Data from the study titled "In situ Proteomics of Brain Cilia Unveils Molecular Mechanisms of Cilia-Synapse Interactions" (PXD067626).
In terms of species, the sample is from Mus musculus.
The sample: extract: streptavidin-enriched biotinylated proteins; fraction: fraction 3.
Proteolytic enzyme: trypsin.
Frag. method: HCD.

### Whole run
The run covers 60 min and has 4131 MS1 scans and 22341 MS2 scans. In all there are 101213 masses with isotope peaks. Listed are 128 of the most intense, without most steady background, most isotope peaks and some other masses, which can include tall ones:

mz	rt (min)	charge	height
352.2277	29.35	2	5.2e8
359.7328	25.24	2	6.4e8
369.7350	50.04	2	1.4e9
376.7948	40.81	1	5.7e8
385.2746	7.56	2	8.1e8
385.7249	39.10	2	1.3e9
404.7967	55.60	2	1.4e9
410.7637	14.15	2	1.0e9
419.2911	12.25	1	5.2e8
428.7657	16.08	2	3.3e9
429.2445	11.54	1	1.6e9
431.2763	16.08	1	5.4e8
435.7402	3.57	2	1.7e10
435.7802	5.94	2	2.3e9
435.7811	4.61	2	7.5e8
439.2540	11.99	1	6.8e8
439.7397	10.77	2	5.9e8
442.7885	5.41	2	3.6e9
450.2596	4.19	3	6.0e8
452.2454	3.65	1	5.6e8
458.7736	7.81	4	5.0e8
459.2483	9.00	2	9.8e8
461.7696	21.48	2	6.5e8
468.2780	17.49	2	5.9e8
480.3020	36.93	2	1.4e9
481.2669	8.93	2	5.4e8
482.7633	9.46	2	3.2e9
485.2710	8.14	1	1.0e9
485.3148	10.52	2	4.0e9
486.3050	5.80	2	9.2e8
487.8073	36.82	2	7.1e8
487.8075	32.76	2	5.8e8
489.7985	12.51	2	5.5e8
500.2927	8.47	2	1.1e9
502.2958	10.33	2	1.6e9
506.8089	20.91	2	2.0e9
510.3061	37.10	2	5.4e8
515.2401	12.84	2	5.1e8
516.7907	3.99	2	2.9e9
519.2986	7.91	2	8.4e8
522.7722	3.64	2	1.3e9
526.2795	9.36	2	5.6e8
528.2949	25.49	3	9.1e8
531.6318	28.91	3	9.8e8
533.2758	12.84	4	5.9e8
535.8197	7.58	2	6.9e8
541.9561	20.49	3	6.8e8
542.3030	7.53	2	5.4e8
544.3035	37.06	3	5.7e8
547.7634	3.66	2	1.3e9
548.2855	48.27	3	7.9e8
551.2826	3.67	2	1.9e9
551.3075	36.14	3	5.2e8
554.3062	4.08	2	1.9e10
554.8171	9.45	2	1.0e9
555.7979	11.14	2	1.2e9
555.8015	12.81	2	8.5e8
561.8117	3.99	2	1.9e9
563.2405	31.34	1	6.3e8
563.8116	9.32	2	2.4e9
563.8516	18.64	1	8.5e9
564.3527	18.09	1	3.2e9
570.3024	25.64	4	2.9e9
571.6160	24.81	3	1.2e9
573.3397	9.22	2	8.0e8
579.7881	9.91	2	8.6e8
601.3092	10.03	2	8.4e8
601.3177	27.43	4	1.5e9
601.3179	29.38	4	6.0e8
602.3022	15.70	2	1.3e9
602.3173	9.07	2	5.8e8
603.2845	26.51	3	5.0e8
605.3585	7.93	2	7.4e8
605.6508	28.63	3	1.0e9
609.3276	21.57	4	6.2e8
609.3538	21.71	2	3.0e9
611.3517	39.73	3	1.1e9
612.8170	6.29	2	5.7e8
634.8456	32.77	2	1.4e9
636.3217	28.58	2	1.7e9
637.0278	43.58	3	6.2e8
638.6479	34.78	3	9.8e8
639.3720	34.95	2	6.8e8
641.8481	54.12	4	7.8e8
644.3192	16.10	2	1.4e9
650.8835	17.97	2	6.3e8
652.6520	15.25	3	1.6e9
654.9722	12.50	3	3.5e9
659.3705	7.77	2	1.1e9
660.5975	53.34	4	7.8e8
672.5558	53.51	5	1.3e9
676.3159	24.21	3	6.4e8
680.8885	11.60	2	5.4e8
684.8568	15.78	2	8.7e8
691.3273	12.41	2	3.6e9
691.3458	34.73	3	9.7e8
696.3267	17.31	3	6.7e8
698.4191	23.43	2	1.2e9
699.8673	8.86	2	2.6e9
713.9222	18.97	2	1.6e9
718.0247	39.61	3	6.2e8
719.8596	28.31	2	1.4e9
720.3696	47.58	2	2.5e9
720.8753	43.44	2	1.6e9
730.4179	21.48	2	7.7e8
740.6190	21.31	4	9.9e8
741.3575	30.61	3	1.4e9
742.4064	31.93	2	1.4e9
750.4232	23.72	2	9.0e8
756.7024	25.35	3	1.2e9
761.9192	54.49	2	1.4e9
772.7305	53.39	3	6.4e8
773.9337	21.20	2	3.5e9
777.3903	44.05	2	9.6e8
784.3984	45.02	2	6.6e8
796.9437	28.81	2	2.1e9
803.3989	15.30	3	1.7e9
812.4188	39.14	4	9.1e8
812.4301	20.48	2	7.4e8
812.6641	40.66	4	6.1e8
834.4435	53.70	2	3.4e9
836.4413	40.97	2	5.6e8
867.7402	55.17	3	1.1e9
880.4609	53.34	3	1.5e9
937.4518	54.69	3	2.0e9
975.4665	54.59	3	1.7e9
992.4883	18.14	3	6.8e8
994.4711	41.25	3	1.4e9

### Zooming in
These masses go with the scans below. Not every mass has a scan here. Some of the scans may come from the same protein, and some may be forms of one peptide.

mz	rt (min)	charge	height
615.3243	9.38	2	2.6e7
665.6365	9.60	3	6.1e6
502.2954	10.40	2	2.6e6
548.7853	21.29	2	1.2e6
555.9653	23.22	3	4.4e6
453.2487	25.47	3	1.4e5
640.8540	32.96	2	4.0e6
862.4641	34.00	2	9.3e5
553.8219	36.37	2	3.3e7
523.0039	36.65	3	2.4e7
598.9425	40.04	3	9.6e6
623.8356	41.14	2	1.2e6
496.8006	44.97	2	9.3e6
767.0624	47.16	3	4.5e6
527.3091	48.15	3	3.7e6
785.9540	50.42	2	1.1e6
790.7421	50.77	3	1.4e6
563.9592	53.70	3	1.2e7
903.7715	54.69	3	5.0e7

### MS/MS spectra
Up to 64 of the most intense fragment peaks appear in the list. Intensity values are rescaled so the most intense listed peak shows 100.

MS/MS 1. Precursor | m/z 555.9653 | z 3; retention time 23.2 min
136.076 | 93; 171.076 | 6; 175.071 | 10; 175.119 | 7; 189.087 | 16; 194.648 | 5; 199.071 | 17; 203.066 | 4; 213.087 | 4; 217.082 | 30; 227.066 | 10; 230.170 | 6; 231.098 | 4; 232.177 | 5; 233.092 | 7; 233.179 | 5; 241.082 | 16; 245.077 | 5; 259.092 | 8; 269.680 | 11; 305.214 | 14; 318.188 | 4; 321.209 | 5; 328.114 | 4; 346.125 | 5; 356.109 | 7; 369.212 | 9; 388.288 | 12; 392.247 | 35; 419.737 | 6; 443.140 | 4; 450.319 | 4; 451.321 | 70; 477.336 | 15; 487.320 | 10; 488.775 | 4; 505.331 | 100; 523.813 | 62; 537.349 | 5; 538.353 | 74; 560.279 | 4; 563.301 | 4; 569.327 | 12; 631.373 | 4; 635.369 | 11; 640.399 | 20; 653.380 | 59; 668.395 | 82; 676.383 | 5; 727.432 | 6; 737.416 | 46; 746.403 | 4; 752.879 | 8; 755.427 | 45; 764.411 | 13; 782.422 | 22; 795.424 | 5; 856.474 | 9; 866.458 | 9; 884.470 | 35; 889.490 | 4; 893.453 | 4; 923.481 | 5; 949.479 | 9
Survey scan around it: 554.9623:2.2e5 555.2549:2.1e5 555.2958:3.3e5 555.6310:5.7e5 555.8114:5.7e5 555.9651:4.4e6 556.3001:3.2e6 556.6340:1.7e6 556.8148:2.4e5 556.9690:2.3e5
Best candidate: (tmtpro)-SLYSEEDSK(tmtpro)
P(correct): 99%
Next best: none
Protein: Acetyl-CoA carboxylase 2 (Acacb, E9Q4Z2)
Identified fragments: 136.08 immonium Y; 175.07 int(DS-CO); 189.09 int(SE-CO); 199.07 int(SE-H2O); 203.07 int(DS); 217.08 int(SE); 227.07 int(ED-H2O); 231.10 int(EE-CO); 241.08 int(EE-H2O); 245.08 int(ED); 259.09 int(EE); 269.68 y2²⁺; 305.21 intact tag; 318.19 y3-H2O²⁺; 328.11 int(SEE-H2O); 346.13 int(SEE); 392.25 b1; 451.32 y1; 477.34 a2; 487.32 b2-H2O; 505.33 b2; 538.35 y2; 635.37 y3-H2O; 640.40 a3; 653.38 y3; 668.40 b3; 727.43 a4; 737.42 b4-H2O; 755.43 b4; 764.41 y4-H2O; 782.42 y4; 856.47 a5; 866.46 b5-H2O; 884.47 b5; 893.45 y5-H2O

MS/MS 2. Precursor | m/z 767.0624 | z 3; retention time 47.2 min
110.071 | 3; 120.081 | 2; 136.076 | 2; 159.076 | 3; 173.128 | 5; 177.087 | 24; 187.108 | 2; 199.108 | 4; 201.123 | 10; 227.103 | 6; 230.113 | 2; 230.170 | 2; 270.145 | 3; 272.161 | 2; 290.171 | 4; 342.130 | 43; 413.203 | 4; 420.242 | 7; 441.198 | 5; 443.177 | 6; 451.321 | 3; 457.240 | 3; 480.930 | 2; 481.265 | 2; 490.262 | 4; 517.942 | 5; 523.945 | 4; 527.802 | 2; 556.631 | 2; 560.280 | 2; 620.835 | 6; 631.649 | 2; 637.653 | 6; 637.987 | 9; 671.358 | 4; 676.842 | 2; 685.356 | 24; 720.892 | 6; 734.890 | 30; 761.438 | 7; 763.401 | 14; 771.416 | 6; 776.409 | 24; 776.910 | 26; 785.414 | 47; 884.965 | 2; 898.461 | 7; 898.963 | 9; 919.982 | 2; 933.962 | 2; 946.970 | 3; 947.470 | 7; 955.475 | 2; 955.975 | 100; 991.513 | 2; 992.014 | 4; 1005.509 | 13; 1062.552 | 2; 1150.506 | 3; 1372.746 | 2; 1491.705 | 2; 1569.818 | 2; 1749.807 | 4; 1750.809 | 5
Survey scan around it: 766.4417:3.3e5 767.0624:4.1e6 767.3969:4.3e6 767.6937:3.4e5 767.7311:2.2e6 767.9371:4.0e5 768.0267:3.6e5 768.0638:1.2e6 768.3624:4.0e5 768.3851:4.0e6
Best candidate: (tmtpro)-DLIDRHGEEVTPEDVLSA
P(correct): 99%
Next best: none
Protein: Pyruvate carboxylase, mitochondrial (Pc, Q05920)
Identified fragments: 110.07 immonium H; 159.08 y2-H2O; 173.13 int(VT-CO); 177.09 y2; 199.11 int(TP); 201.12 int(VT); 227.10 int(PE); 272.16 y3-H2O; 290.17 y3; 342.13 int(PED); 420.24 b1; 441.20 int(PEDV); 443.18 int(TPED); 527.80 b6²⁺; 620.84 b8²⁺; 676.84 b9-NH3²⁺; 685.36 b9²⁺; 734.89 b10²⁺; 761.44 b4; 776.41 b11-H2O²⁺; 776.91 b11-H2O²⁺+i; 785.41 b11²⁺; 898.46 b13²⁺; 898.96 b13²⁺+i; 946.97 b14-H2O²⁺; 947.47 b14-NH3²⁺; 955.98 b14²⁺; 1005.51 b15²⁺; 1569.82 b11

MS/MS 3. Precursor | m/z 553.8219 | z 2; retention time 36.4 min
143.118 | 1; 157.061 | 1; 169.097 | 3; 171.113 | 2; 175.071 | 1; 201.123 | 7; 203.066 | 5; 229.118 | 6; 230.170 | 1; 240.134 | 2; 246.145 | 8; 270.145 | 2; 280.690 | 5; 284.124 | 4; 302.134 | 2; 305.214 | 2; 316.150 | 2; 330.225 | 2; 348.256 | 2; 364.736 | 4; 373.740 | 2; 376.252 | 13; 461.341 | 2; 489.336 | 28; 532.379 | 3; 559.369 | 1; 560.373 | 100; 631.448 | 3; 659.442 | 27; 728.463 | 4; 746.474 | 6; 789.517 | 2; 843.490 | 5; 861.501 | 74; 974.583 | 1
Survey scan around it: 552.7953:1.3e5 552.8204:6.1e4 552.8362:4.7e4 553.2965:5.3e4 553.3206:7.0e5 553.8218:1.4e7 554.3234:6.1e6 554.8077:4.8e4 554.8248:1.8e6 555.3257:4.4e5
Best candidate: (tmtpro)-ALAVSDLN
P(correct): 99%
Next best: none
Protein: Pyruvate carboxylase, mitochondrial (Pc, Q05920)
Identified fragments: 143.12 int(AV-CO); 171.11 int(AV); 175.07 int(SD-CO); 203.07 int(SD); 229.12 y2-NH3; 246.15 y2; 284.12 int(VSD-H2O); 302.13 int(VSD); 305.21 intact tag; 316.15 int(SDL); 348.26 a1; 376.25 b1; 461.34 a2; 489.34 b2; 532.38 a3; 560.37 b3; 631.45 a4; 659.44 b4; 728.46 b5-H2O; 746.47 b5; 843.49 b6-H2O; 861.50 b6; 974.58 b7

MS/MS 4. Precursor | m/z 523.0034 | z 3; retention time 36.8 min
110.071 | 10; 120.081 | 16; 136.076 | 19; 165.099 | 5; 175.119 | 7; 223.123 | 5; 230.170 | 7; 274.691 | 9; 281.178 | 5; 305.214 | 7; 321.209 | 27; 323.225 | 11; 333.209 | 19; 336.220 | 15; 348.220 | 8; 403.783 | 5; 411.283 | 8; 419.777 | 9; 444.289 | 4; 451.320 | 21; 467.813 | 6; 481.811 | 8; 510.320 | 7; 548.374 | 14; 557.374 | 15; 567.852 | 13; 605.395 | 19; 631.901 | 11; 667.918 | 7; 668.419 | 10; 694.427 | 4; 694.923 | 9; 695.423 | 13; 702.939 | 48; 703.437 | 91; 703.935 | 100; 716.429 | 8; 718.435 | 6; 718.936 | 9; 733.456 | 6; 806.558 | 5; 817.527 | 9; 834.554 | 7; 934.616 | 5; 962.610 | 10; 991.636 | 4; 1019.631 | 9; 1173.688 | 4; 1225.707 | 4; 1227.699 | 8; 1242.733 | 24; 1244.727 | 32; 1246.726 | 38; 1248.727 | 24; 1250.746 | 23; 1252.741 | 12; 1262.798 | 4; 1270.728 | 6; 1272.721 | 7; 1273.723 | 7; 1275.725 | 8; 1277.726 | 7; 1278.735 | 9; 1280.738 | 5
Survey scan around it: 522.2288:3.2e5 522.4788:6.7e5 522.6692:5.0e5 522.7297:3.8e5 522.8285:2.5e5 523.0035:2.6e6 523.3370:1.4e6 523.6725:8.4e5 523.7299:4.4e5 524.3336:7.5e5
Best candidate: (tmtpro)-RLFLQGPK(tmtpro)
P(correct): 95%
Next best: none
Protein: Pyruvate carboxylase, mitochondrial (Pc, Q05920)
Identified fragments: 120.08 immonium F; 274.69 y2²⁺; 305.21 intact tag; 451.32 y1; 481.81 b5²⁺; 510.32 b6²⁺; 548.37 y2; 557.37 b2-NH3; 605.40 y3; 716.43 y4-NH3; 733.46 y4; 806.56 a4; 817.53 b4-NH3; 834.55 b4; 934.62 a5; 962.61 b5; 991.64 a6; 1019.63 b6

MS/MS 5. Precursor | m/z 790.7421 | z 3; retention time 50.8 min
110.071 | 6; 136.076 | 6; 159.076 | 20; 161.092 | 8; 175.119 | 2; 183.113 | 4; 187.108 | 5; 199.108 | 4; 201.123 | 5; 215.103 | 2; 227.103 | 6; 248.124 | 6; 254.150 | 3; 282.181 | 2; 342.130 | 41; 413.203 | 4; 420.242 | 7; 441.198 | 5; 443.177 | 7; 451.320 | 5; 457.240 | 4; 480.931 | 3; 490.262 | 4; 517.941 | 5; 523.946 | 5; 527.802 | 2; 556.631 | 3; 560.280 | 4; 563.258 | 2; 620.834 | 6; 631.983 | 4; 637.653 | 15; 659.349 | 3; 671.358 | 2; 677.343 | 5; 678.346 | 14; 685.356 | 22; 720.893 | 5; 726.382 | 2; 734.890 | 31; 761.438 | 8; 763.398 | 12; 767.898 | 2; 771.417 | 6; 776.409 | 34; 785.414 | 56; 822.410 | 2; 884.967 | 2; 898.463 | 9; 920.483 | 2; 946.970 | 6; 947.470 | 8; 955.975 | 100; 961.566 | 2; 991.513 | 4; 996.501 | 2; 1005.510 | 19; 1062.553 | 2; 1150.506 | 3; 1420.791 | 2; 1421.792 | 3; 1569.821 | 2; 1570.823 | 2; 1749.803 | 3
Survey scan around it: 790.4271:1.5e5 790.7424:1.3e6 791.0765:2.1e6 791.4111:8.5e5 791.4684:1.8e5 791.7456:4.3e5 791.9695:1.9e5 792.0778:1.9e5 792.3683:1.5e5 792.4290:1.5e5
Against scan 2, the neutral mass is about 71.04 Da heavier. Recurring here: that scan's b8²⁺, b9²⁺, b10²⁺, b11, b11²⁺, b13²⁺, b14²⁺ and b15²⁺. Moved by the same mass: that scan's y2 to 248.12 (y3 here).
Best candidate: (tmtpro)-DLIDRHGEEVTPEDVLSAA
P(correct): 99%
Next best: none
Protein: Pyruvate carboxylase, mitochondrial (Pc, Q05920)
Identified fragments: 110.07 immonium H; 159.08 int(SA); 161.09 y2; 183.11 int(VT-H2O); 187.11 int(DV-CO); 199.11 int(TP); 201.12 int(VT); 215.10 int(DV); 227.10 int(PE); 248.12 y3; 342.13 int(PED); 420.24 b1; 441.20 int(PEDV); 443.18 int(TPED); 527.80 b6²⁺; 620.83 b8²⁺; 685.36 b9²⁺; 726.38 b10-NH3²⁺; 734.89 b10²⁺; 761.44 b4; 776.41 b11-H2O²⁺; 785.41 b11²⁺; 898.46 b13²⁺; 946.97 b14-H2O²⁺; 947.47 b14-NH3²⁺; 955.98 b14²⁺; 996.50 b15-H2O²⁺; 1005.51 b15²⁺; 1569.82 b11; 1570.82 b11+i

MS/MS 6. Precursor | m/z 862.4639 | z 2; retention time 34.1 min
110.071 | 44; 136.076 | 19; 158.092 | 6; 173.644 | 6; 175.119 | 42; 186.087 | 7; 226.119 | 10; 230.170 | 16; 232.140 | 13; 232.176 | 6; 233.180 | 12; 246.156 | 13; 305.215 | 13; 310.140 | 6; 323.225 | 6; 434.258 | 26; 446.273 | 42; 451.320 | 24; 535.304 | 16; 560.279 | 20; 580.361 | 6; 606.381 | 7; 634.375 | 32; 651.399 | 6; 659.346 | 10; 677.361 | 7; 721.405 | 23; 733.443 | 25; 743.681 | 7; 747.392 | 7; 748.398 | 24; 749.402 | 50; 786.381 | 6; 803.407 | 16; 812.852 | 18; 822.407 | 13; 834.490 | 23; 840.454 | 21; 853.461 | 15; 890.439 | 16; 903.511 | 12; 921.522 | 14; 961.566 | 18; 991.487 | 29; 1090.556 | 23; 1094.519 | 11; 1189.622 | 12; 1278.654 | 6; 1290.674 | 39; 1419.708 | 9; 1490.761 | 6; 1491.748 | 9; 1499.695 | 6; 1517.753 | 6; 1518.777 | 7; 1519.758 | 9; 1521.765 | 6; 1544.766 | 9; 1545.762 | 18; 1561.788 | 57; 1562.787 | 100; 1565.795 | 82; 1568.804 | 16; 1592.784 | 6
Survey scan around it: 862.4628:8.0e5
Best candidate: (tmtpro)-ETVVTSPMEGTIR
P(correct): 99%
Next best: none
Protein: Pyruvate carboxylase, mitochondrial (Pc, Q05920)
Identified fragments: 158.09 y1-NH3; 175.12 y1; 305.22 intact tag; 434.26 b1; 446.27 y4; 535.30 b2; 606.38 a3; 634.38 b3; 733.44 b4; 786.38 y7-NH3; 803.41 y7; 834.49 b5; 853.46 prec-H2O²⁺; 890.44 y8; 903.51 b6-H2O; 921.52 b6; 991.49 y9; 1090.56 y10; 1189.62 y11; 1278.65 b9; 1290.67 y12

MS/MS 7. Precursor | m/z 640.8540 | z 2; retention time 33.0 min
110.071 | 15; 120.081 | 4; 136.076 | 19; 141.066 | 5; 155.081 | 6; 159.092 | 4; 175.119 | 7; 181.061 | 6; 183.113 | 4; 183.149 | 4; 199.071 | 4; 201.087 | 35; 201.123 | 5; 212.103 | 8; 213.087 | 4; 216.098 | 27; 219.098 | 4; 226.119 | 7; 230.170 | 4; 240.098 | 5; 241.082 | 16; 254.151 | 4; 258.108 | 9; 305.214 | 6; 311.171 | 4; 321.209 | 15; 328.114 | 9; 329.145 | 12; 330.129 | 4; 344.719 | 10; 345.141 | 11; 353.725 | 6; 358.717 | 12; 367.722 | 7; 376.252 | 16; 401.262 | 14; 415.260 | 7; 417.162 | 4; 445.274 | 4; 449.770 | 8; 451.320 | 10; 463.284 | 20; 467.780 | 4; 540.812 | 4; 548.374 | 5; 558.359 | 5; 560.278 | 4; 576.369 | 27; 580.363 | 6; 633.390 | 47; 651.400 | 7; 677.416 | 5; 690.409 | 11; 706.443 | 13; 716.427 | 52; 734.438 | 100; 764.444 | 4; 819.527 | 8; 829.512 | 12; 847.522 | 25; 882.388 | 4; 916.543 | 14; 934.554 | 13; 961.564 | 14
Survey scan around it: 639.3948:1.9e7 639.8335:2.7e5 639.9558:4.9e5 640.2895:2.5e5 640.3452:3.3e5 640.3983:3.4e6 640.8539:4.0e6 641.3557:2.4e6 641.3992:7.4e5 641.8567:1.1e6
Best candidate: (tmtpro)-ASLGTLSQEA
P(correct): 99%
Next best: none
Protein: Acetyl-CoA carboxylase 2 (Acacb, E9Q4Z2)
Identified fragments: 183.11 int(SL-H2O); 201.09 y2-H2O; 201.12 int(SL); 216.10 int(SQ); 219.10 y2; 240.10 int(QE-H2O); 258.11 int(QE); 305.21 intact tag; 329.15 y3-H2O; 330.13 y3-NH3; 345.14 int(SQE); 376.25 b1; 417.16 y4-NH3; 445.27 b2-H2O; 463.28 b2; 548.37 a3; 558.36 b3-H2O; 576.37 b3; 633.39 b4; 706.44 a5; 716.43 b5-H2O; 734.44 b5; 819.53 a6; 829.51 b6-H2O; 847.52 b6; 916.54 b7-H2O; 934.55 b7

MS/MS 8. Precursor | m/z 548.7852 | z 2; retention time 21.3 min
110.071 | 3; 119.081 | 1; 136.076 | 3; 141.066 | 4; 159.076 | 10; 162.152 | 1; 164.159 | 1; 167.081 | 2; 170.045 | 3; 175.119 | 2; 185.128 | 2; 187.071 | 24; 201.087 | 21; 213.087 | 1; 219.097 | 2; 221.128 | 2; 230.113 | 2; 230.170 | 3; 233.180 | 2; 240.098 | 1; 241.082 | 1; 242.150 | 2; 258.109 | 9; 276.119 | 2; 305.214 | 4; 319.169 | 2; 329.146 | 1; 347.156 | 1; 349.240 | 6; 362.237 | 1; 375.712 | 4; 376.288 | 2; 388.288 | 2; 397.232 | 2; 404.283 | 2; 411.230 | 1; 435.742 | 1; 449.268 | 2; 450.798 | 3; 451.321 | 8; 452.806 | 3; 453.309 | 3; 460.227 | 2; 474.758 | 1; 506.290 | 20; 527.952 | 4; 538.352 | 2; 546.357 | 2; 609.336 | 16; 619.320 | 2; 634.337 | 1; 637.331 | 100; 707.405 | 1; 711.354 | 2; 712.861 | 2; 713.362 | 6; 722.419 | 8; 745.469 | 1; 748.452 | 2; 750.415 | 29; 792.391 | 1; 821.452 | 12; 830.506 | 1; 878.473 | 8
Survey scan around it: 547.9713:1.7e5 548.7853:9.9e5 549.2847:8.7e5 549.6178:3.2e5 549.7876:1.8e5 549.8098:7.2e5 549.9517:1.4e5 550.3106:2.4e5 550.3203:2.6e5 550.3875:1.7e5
Best candidate: (tmtpro)-GSGMIAGEA
P(correct): 99%
Next best: none
Protein: Acetyl-CoA carboxylase 2 (Acacb, E9Q4Z2)
Identified fragments: 159.08 int(GE-CO); 185.13 int(IA); 187.07 int(GE); 201.09 y2-H2O; 219.10 y2; 242.15 int(IAG); 258.11 y3-H2O; 276.12 y3; 305.21 intact tag; 329.15 y4-H2O; 347.16 y4; 362.24 b1; 449.27 b2; 506.29 b3; 609.34 a4; 619.32 b4-H2O; 637.33 b4; 722.42 a5; 750.42 b5; 821.45 b6; 878.47 b7

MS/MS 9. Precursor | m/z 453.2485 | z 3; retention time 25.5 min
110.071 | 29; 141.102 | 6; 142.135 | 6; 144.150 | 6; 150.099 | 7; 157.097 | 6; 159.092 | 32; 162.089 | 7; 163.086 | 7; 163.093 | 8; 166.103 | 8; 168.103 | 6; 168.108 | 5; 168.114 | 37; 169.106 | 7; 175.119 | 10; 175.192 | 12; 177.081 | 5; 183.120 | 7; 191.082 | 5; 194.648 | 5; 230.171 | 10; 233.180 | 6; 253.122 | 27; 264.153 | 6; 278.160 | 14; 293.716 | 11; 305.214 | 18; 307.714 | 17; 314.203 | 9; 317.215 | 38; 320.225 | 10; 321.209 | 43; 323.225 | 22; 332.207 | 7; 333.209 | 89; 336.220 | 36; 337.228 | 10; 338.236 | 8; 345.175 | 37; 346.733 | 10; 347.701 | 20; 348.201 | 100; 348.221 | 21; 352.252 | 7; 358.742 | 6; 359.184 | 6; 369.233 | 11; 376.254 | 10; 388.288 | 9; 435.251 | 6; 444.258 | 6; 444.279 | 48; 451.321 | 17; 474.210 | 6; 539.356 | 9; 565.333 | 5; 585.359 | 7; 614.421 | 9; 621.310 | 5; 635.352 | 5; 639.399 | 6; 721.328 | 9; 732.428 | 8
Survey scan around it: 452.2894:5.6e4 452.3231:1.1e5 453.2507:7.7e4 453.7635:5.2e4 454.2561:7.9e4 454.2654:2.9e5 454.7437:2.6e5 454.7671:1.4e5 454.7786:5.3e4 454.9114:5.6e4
Best candidate: no peptide assigned

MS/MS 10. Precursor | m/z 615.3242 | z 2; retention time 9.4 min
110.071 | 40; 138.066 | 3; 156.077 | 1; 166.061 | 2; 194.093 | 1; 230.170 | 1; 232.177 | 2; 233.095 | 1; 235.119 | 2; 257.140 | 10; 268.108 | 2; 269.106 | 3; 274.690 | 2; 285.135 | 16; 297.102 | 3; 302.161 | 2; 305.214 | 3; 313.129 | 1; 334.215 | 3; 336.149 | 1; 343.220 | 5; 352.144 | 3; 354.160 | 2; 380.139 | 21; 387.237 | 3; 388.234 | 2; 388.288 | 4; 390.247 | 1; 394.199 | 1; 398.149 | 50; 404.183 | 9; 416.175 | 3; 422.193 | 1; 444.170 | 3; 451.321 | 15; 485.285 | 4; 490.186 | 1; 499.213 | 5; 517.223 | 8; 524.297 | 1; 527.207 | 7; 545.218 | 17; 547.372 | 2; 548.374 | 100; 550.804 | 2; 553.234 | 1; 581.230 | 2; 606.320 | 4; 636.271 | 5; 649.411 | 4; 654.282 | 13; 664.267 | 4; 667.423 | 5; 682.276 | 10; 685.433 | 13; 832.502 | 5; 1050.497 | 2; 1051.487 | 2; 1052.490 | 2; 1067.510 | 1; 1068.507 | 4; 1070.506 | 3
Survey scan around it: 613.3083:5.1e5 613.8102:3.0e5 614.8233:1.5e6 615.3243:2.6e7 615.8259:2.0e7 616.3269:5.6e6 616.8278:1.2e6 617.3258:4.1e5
Best candidate: EMHFHPK(tmtpro)
P(correct): 99%
Next best: none
Protein: Pyruvate carboxylase, mitochondrial (Pc, Q05920)
Identified fragments: 110.07 immonium H; 233.10 a2; 235.12 int(HP); 257.14 int(HF-CO); 269.11 int(MH); 285.14 int(HF); 305.21 intact tag; 380.14 b3-H2O; 398.15 b3; 416.18 int(MHF); 422.19 int(HFH); 451.32 y1; 485.29 y5²⁺; 517.22 a4; 527.21 b4-H2O; 545.22 b4; 548.37 y2; 550.80 y6²⁺; 553.23 int(MHFH); 606.32 prec-H2O²⁺; 654.28 a5; 664.27 b5-H2O; 667.42 y3-H2O; 682.28 b5; 685.43 y3; 832.50 y4

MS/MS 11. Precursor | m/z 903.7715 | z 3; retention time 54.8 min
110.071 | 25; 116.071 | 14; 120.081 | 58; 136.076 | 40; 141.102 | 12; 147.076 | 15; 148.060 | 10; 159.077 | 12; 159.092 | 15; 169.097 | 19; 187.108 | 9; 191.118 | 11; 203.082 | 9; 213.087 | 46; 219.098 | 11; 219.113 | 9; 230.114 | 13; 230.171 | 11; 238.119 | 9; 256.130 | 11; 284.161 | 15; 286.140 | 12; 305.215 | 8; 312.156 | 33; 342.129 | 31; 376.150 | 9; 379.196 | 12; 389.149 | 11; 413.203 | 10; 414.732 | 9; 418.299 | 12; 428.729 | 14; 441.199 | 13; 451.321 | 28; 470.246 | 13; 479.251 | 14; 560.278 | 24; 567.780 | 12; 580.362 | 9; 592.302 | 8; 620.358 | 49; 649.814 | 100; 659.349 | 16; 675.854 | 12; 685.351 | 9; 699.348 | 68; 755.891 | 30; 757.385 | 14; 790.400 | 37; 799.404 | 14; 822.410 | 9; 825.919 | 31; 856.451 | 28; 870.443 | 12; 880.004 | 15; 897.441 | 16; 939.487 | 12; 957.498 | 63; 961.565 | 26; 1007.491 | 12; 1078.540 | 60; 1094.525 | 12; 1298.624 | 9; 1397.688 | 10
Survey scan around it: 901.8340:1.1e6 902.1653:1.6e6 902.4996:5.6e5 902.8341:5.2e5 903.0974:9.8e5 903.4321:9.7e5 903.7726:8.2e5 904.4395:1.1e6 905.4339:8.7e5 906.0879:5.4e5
Best candidate: (tmtpro)-HGEEVTPEDVLSAAMYPDVFAQ
P(correct): 90%
Next best: none
Protein: Pyruvate carboxylase, mitochondrial (Pc, Q05920)
Identified fragments: 110.07 immonium H; 120.08 immonium F; 136.08 immonium Y; 147.08 y1; 159.08 int(SA); 191.12 int(FA-CO); 213.09 int(PD); 219.11 int(FA); 230.11 int(SAA); 305.22 intact tag; 312.16 int(PDV); 342.13 int(PED); 376.15 int(YPD); 379.20 b4²⁺; 428.73 b5²⁺; 441.20 int(PEDV); 470.25 b6-H2O²⁺; 479.25 b6²⁺; 592.30 b8²⁺; 649.81 b9²⁺; 699.35 b10²⁺; 755.89 b11²⁺; 757.39 b4; 790.40 b12-H2O²⁺; 799.40 b12²⁺; 825.92 b13-H2O²⁺; 856.45 b5; 870.44 b14²⁺; 939.49 b6-H2O; 957.50 b6; 1298.62 b9; 1397.69 b10

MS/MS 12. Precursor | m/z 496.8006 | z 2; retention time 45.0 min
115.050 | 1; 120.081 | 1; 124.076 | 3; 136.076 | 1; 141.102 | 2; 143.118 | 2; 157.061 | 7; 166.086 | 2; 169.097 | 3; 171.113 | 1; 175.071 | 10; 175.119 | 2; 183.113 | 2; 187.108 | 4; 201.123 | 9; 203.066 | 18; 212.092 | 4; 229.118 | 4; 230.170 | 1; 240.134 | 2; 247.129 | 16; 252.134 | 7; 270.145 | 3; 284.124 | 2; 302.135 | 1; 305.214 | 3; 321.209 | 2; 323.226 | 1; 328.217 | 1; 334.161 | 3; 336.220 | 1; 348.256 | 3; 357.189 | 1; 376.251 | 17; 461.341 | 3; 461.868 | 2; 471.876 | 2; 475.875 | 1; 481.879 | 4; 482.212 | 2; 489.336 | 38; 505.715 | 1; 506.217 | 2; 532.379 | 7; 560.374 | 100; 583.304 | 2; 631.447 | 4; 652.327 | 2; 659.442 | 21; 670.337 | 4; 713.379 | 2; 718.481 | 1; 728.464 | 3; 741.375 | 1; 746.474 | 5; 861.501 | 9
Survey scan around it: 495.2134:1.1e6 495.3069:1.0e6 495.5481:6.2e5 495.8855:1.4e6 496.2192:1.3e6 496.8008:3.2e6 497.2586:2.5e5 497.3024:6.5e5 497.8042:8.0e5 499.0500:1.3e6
Against scan 3, this peptide measures about 114.04 Da lighter. Shared peaks include that scan's b1, b2, b3, b4, b5 and b6.
Best candidate: (tmtpro)-ALAVSDL
P(correct): 98%
Next best: none
Protein: Pyruvate carboxylase, mitochondrial (Pc, Q05920)
Identified fragments: 143.12 int(AV-CO); 169.10 int(VS-H2O); 171.11 int(AV); 175.07 int(SD-CO); 187.11 int(VS); 203.07 int(SD); 229.12 y2-H2O; 247.13 y2; 284.12 int(VSD-H2O); 302.14 int(VSD); 305.21 intact tag; 334.16 y3; 348.26 a1; 376.25 b1; 461.34 a2; 489.34 b2; 532.38 a3; 560.37 b3; 631.45 a4; 659.44 b4; 718.48 a5; 728.46 b5-H2O; 746.47 b5; 861.50 b6

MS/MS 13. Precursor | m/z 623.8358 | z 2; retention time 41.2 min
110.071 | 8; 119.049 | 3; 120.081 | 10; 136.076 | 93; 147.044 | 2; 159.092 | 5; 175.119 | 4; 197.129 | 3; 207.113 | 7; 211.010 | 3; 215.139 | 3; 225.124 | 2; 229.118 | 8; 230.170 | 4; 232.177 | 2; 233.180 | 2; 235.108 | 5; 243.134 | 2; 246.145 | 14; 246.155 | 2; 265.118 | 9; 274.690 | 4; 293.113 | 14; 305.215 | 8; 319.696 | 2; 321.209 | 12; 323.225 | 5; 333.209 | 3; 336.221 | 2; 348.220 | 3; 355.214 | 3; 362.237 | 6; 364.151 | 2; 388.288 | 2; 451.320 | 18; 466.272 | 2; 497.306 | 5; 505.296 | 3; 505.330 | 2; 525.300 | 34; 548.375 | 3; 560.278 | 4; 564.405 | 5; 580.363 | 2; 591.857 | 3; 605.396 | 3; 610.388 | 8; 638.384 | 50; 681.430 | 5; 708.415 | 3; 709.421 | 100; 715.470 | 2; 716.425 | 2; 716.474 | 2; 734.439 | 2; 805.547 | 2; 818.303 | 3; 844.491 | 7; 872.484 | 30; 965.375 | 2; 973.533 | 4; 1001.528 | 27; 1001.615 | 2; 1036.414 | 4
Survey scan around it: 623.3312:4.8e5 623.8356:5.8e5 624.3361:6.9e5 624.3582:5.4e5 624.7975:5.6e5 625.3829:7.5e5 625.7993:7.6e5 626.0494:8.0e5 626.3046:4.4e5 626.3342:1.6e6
Best candidate: (tmtpro)-GYIAYELN
P(correct): 98%
Next best: none
Protein: Acetyl-CoA carboxylase 2 (Acacb, E9Q4Z2)
Identified fragments: 136.08 immonium Y; 207.11 int(AY-CO); 215.14 int(EL-CO); 225.12 int(EL-H2O); 229.12 y2-NH3; 235.11 int(AY); 243.13 int(EL); 246.15 y2; 265.12 int(YE-CO); 293.11 int(YE); 305.22 intact tag; 362.24 b1; 364.15 int(AYE); 497.31 a2; 525.30 b2; 610.39 a3; 638.38 b3; 681.43 a4; 709.42 b4; 844.49 a5; 872.48 b5; 973.53 a6; 1001.53 b6

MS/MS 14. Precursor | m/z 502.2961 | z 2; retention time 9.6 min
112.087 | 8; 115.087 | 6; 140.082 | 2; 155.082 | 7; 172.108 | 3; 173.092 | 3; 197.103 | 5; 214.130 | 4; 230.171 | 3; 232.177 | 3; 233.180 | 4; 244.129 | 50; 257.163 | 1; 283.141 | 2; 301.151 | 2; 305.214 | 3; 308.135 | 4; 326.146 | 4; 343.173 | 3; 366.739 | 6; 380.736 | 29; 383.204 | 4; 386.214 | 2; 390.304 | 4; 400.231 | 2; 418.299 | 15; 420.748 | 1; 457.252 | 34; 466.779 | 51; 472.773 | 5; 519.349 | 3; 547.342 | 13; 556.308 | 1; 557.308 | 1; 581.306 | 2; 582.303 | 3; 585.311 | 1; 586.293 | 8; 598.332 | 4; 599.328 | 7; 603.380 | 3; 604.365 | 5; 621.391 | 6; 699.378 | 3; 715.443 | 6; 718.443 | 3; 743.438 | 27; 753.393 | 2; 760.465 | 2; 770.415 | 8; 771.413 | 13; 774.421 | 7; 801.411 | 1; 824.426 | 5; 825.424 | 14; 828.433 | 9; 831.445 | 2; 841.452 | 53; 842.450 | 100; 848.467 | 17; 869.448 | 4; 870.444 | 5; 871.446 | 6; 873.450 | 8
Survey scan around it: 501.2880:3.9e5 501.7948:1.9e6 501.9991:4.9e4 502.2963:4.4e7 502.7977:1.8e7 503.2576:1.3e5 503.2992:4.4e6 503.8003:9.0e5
Best candidate: (tmtpro)-IEGRPGA
P(correct): 80%
Next best: none
Protein: Pyruvate carboxylase, mitochondrial (Pc, Q05920), if the peptide is right
Identified fragments: 112.09 immonium R-NH3; 244.13 y3; 305.21 intact tag; 343.17 int(EGR); 380.74 b4²⁺; 383.20 y4-NH3; 390.30 a1; 400.23 y4; 418.30 b1; 420.75 b5-NH3²⁺; 457.25 y5; 519.35 a2; 547.34 b2; 586.29 y6; 604.37 b3; 743.44 b4-NH3; 760.47 b4

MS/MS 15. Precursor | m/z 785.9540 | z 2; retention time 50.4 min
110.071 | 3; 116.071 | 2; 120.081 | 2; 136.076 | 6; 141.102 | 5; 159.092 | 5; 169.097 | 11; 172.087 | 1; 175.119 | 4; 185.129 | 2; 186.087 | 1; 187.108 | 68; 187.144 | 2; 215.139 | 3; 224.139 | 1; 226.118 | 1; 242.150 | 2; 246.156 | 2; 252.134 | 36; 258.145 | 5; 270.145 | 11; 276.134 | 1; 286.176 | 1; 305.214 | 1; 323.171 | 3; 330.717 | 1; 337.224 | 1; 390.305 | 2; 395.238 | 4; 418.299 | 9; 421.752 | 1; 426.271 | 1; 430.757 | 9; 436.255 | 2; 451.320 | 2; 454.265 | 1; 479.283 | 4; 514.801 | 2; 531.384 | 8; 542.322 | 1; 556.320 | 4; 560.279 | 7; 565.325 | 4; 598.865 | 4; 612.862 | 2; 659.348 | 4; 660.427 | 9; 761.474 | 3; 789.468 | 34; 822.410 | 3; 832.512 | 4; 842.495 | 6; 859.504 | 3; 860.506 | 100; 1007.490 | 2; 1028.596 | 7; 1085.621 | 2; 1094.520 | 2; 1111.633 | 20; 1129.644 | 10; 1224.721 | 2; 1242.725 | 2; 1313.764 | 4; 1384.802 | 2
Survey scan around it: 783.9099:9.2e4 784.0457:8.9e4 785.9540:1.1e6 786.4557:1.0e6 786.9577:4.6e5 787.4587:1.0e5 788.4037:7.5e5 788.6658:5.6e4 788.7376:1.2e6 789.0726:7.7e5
Best candidate: (tmtpro)-IIEEAPATIAAPA
P(correct): 99%
Next best: none
Protein: Acetyl-CoA carboxylase 2 (Acacb, E9Q4Z2)
Identified fragments: 169.10 y2-H2O; 185.13 int(IA); 187.11 y2; 187.14 int(TI-CO); 215.14 int(TI); 252.13 int(PAT-H2O); 258.15 y3; 270.15 int(PAT); 286.18 int(ATI); 305.21 intact tag; 390.31 a1; 418.30 b1; 454.27 int(PATIA); 531.38 b2; 660.43 b3; 761.47 a4; 789.47 b4; 832.51 a5; 842.50 b5-H2O; 860.51 b5; 1028.60 b7; 1111.63 b8-H2O; 1129.64 b8; 1224.72 b9-H2O; 1242.73 b9; 1313.76 b10; 1384.80 b11

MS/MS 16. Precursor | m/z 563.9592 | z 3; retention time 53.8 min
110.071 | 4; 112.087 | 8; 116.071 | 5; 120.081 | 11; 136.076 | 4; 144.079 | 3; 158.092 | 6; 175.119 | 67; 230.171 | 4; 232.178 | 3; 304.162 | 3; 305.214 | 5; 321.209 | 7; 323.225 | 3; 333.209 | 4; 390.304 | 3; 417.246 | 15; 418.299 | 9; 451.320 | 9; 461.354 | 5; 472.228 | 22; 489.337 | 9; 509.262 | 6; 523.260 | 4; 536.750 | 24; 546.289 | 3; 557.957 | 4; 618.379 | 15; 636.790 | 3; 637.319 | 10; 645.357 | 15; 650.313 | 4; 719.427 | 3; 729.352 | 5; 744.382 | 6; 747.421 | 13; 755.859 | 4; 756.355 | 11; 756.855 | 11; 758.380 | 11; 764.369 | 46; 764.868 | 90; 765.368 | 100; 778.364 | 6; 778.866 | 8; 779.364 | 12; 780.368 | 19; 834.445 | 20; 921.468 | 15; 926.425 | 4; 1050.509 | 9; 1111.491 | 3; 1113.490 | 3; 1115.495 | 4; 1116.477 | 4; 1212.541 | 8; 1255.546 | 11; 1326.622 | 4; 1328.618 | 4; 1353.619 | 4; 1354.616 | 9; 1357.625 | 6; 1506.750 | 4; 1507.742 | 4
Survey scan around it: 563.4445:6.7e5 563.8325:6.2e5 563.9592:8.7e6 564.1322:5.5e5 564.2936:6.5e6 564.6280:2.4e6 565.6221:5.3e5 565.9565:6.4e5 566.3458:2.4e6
Best candidate: (tmtpro)-IAEEFEVELER plus a sodium ion in place of a proton (+21.982 Da), site not determined
P(correct): 90%
Next best: none
Protein: Pyruvate carboxylase, mitochondrial (Pc, Q05920)
Identified fragments: 112.09 immonium R-NH3; 120.08 immonium F; 158.09 y1-NH3; 175.12 y1; 304.16 y2; 305.21 intact tag; 390.30 a1; 417.25 y3; 418.30 b1; 472.23 y7²⁺; 489.34 b2; 536.75 y8²⁺; 546.29 y4; 557.96 prec-H2O³⁺; 618.38 b3; 636.79 y10²⁺; 645.36 y5; 719.43 a4; 747.42 b4; 778.36 y6-H2O; 926.43 y7-NH3; 1255.55 y10-NH3

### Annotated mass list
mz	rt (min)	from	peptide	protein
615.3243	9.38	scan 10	EMHFHPK(tmtpro)	Pc
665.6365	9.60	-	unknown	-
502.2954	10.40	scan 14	(tmtpro)-IEGRPGA (uncertain)	Pc, if the peptide is right
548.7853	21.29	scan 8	(tmtpro)-GSGMIAGEA	Acacb
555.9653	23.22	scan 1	(tmtpro)-SLYSEEDSK(tmtpro)	Acacb
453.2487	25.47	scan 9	unknown	-
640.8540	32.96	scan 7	(tmtpro)-ASLGTLSQEA	Acacb
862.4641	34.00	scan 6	(tmtpro)-ETVVTSPMEGTIR	Pc
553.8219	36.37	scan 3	(tmtpro)-ALAVSDLN	Pc
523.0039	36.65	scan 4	(tmtpro)-RLFLQGPK(tmtpro)	Pc
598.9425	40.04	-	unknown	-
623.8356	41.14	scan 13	(tmtpro)-GYIAYELN	Acacb
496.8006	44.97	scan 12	(tmtpro)-ALAVSDL	Pc
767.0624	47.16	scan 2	(tmtpro)-DLIDRHGEEVTPEDVLSA	Pc
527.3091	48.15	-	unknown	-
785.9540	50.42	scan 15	(tmtpro)-IIEEAPATIAAPA	Acacb
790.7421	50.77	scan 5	(tmtpro)-DLIDRHGEEVTPEDVLSAA	Pc
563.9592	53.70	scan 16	(tmtpro)-IAEEFEVELER, carrying a sodium ion in place of a proton (+21.982 Da) at an undetermined site	Pc
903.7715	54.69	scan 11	(tmtpro)-HGEEVTPEDVLSAAMYPDVFAQ	Pc

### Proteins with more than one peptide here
- Scans 1, 7, 8, 13 and 15: 5 peptides of Acetyl-CoA carboxylase 2 (Acacb, E9Q4Z2). These scans cover residues 184-193, 520-532, 1290-1297, 1395-1403 and 1900-1908 of its 2448 residues.
- Scans 2, 3, 4, 5, 6, 10, 11, 12 and 16: 9 peptides of Pyruvate carboxylase, mitochondrial (Pc, Q05920). These scans cover residues 993-1019, 1036-1054, 1062-1069, 1097-1103 and 1146-1158 of its 1178 residues. Scan 14 may belong here too.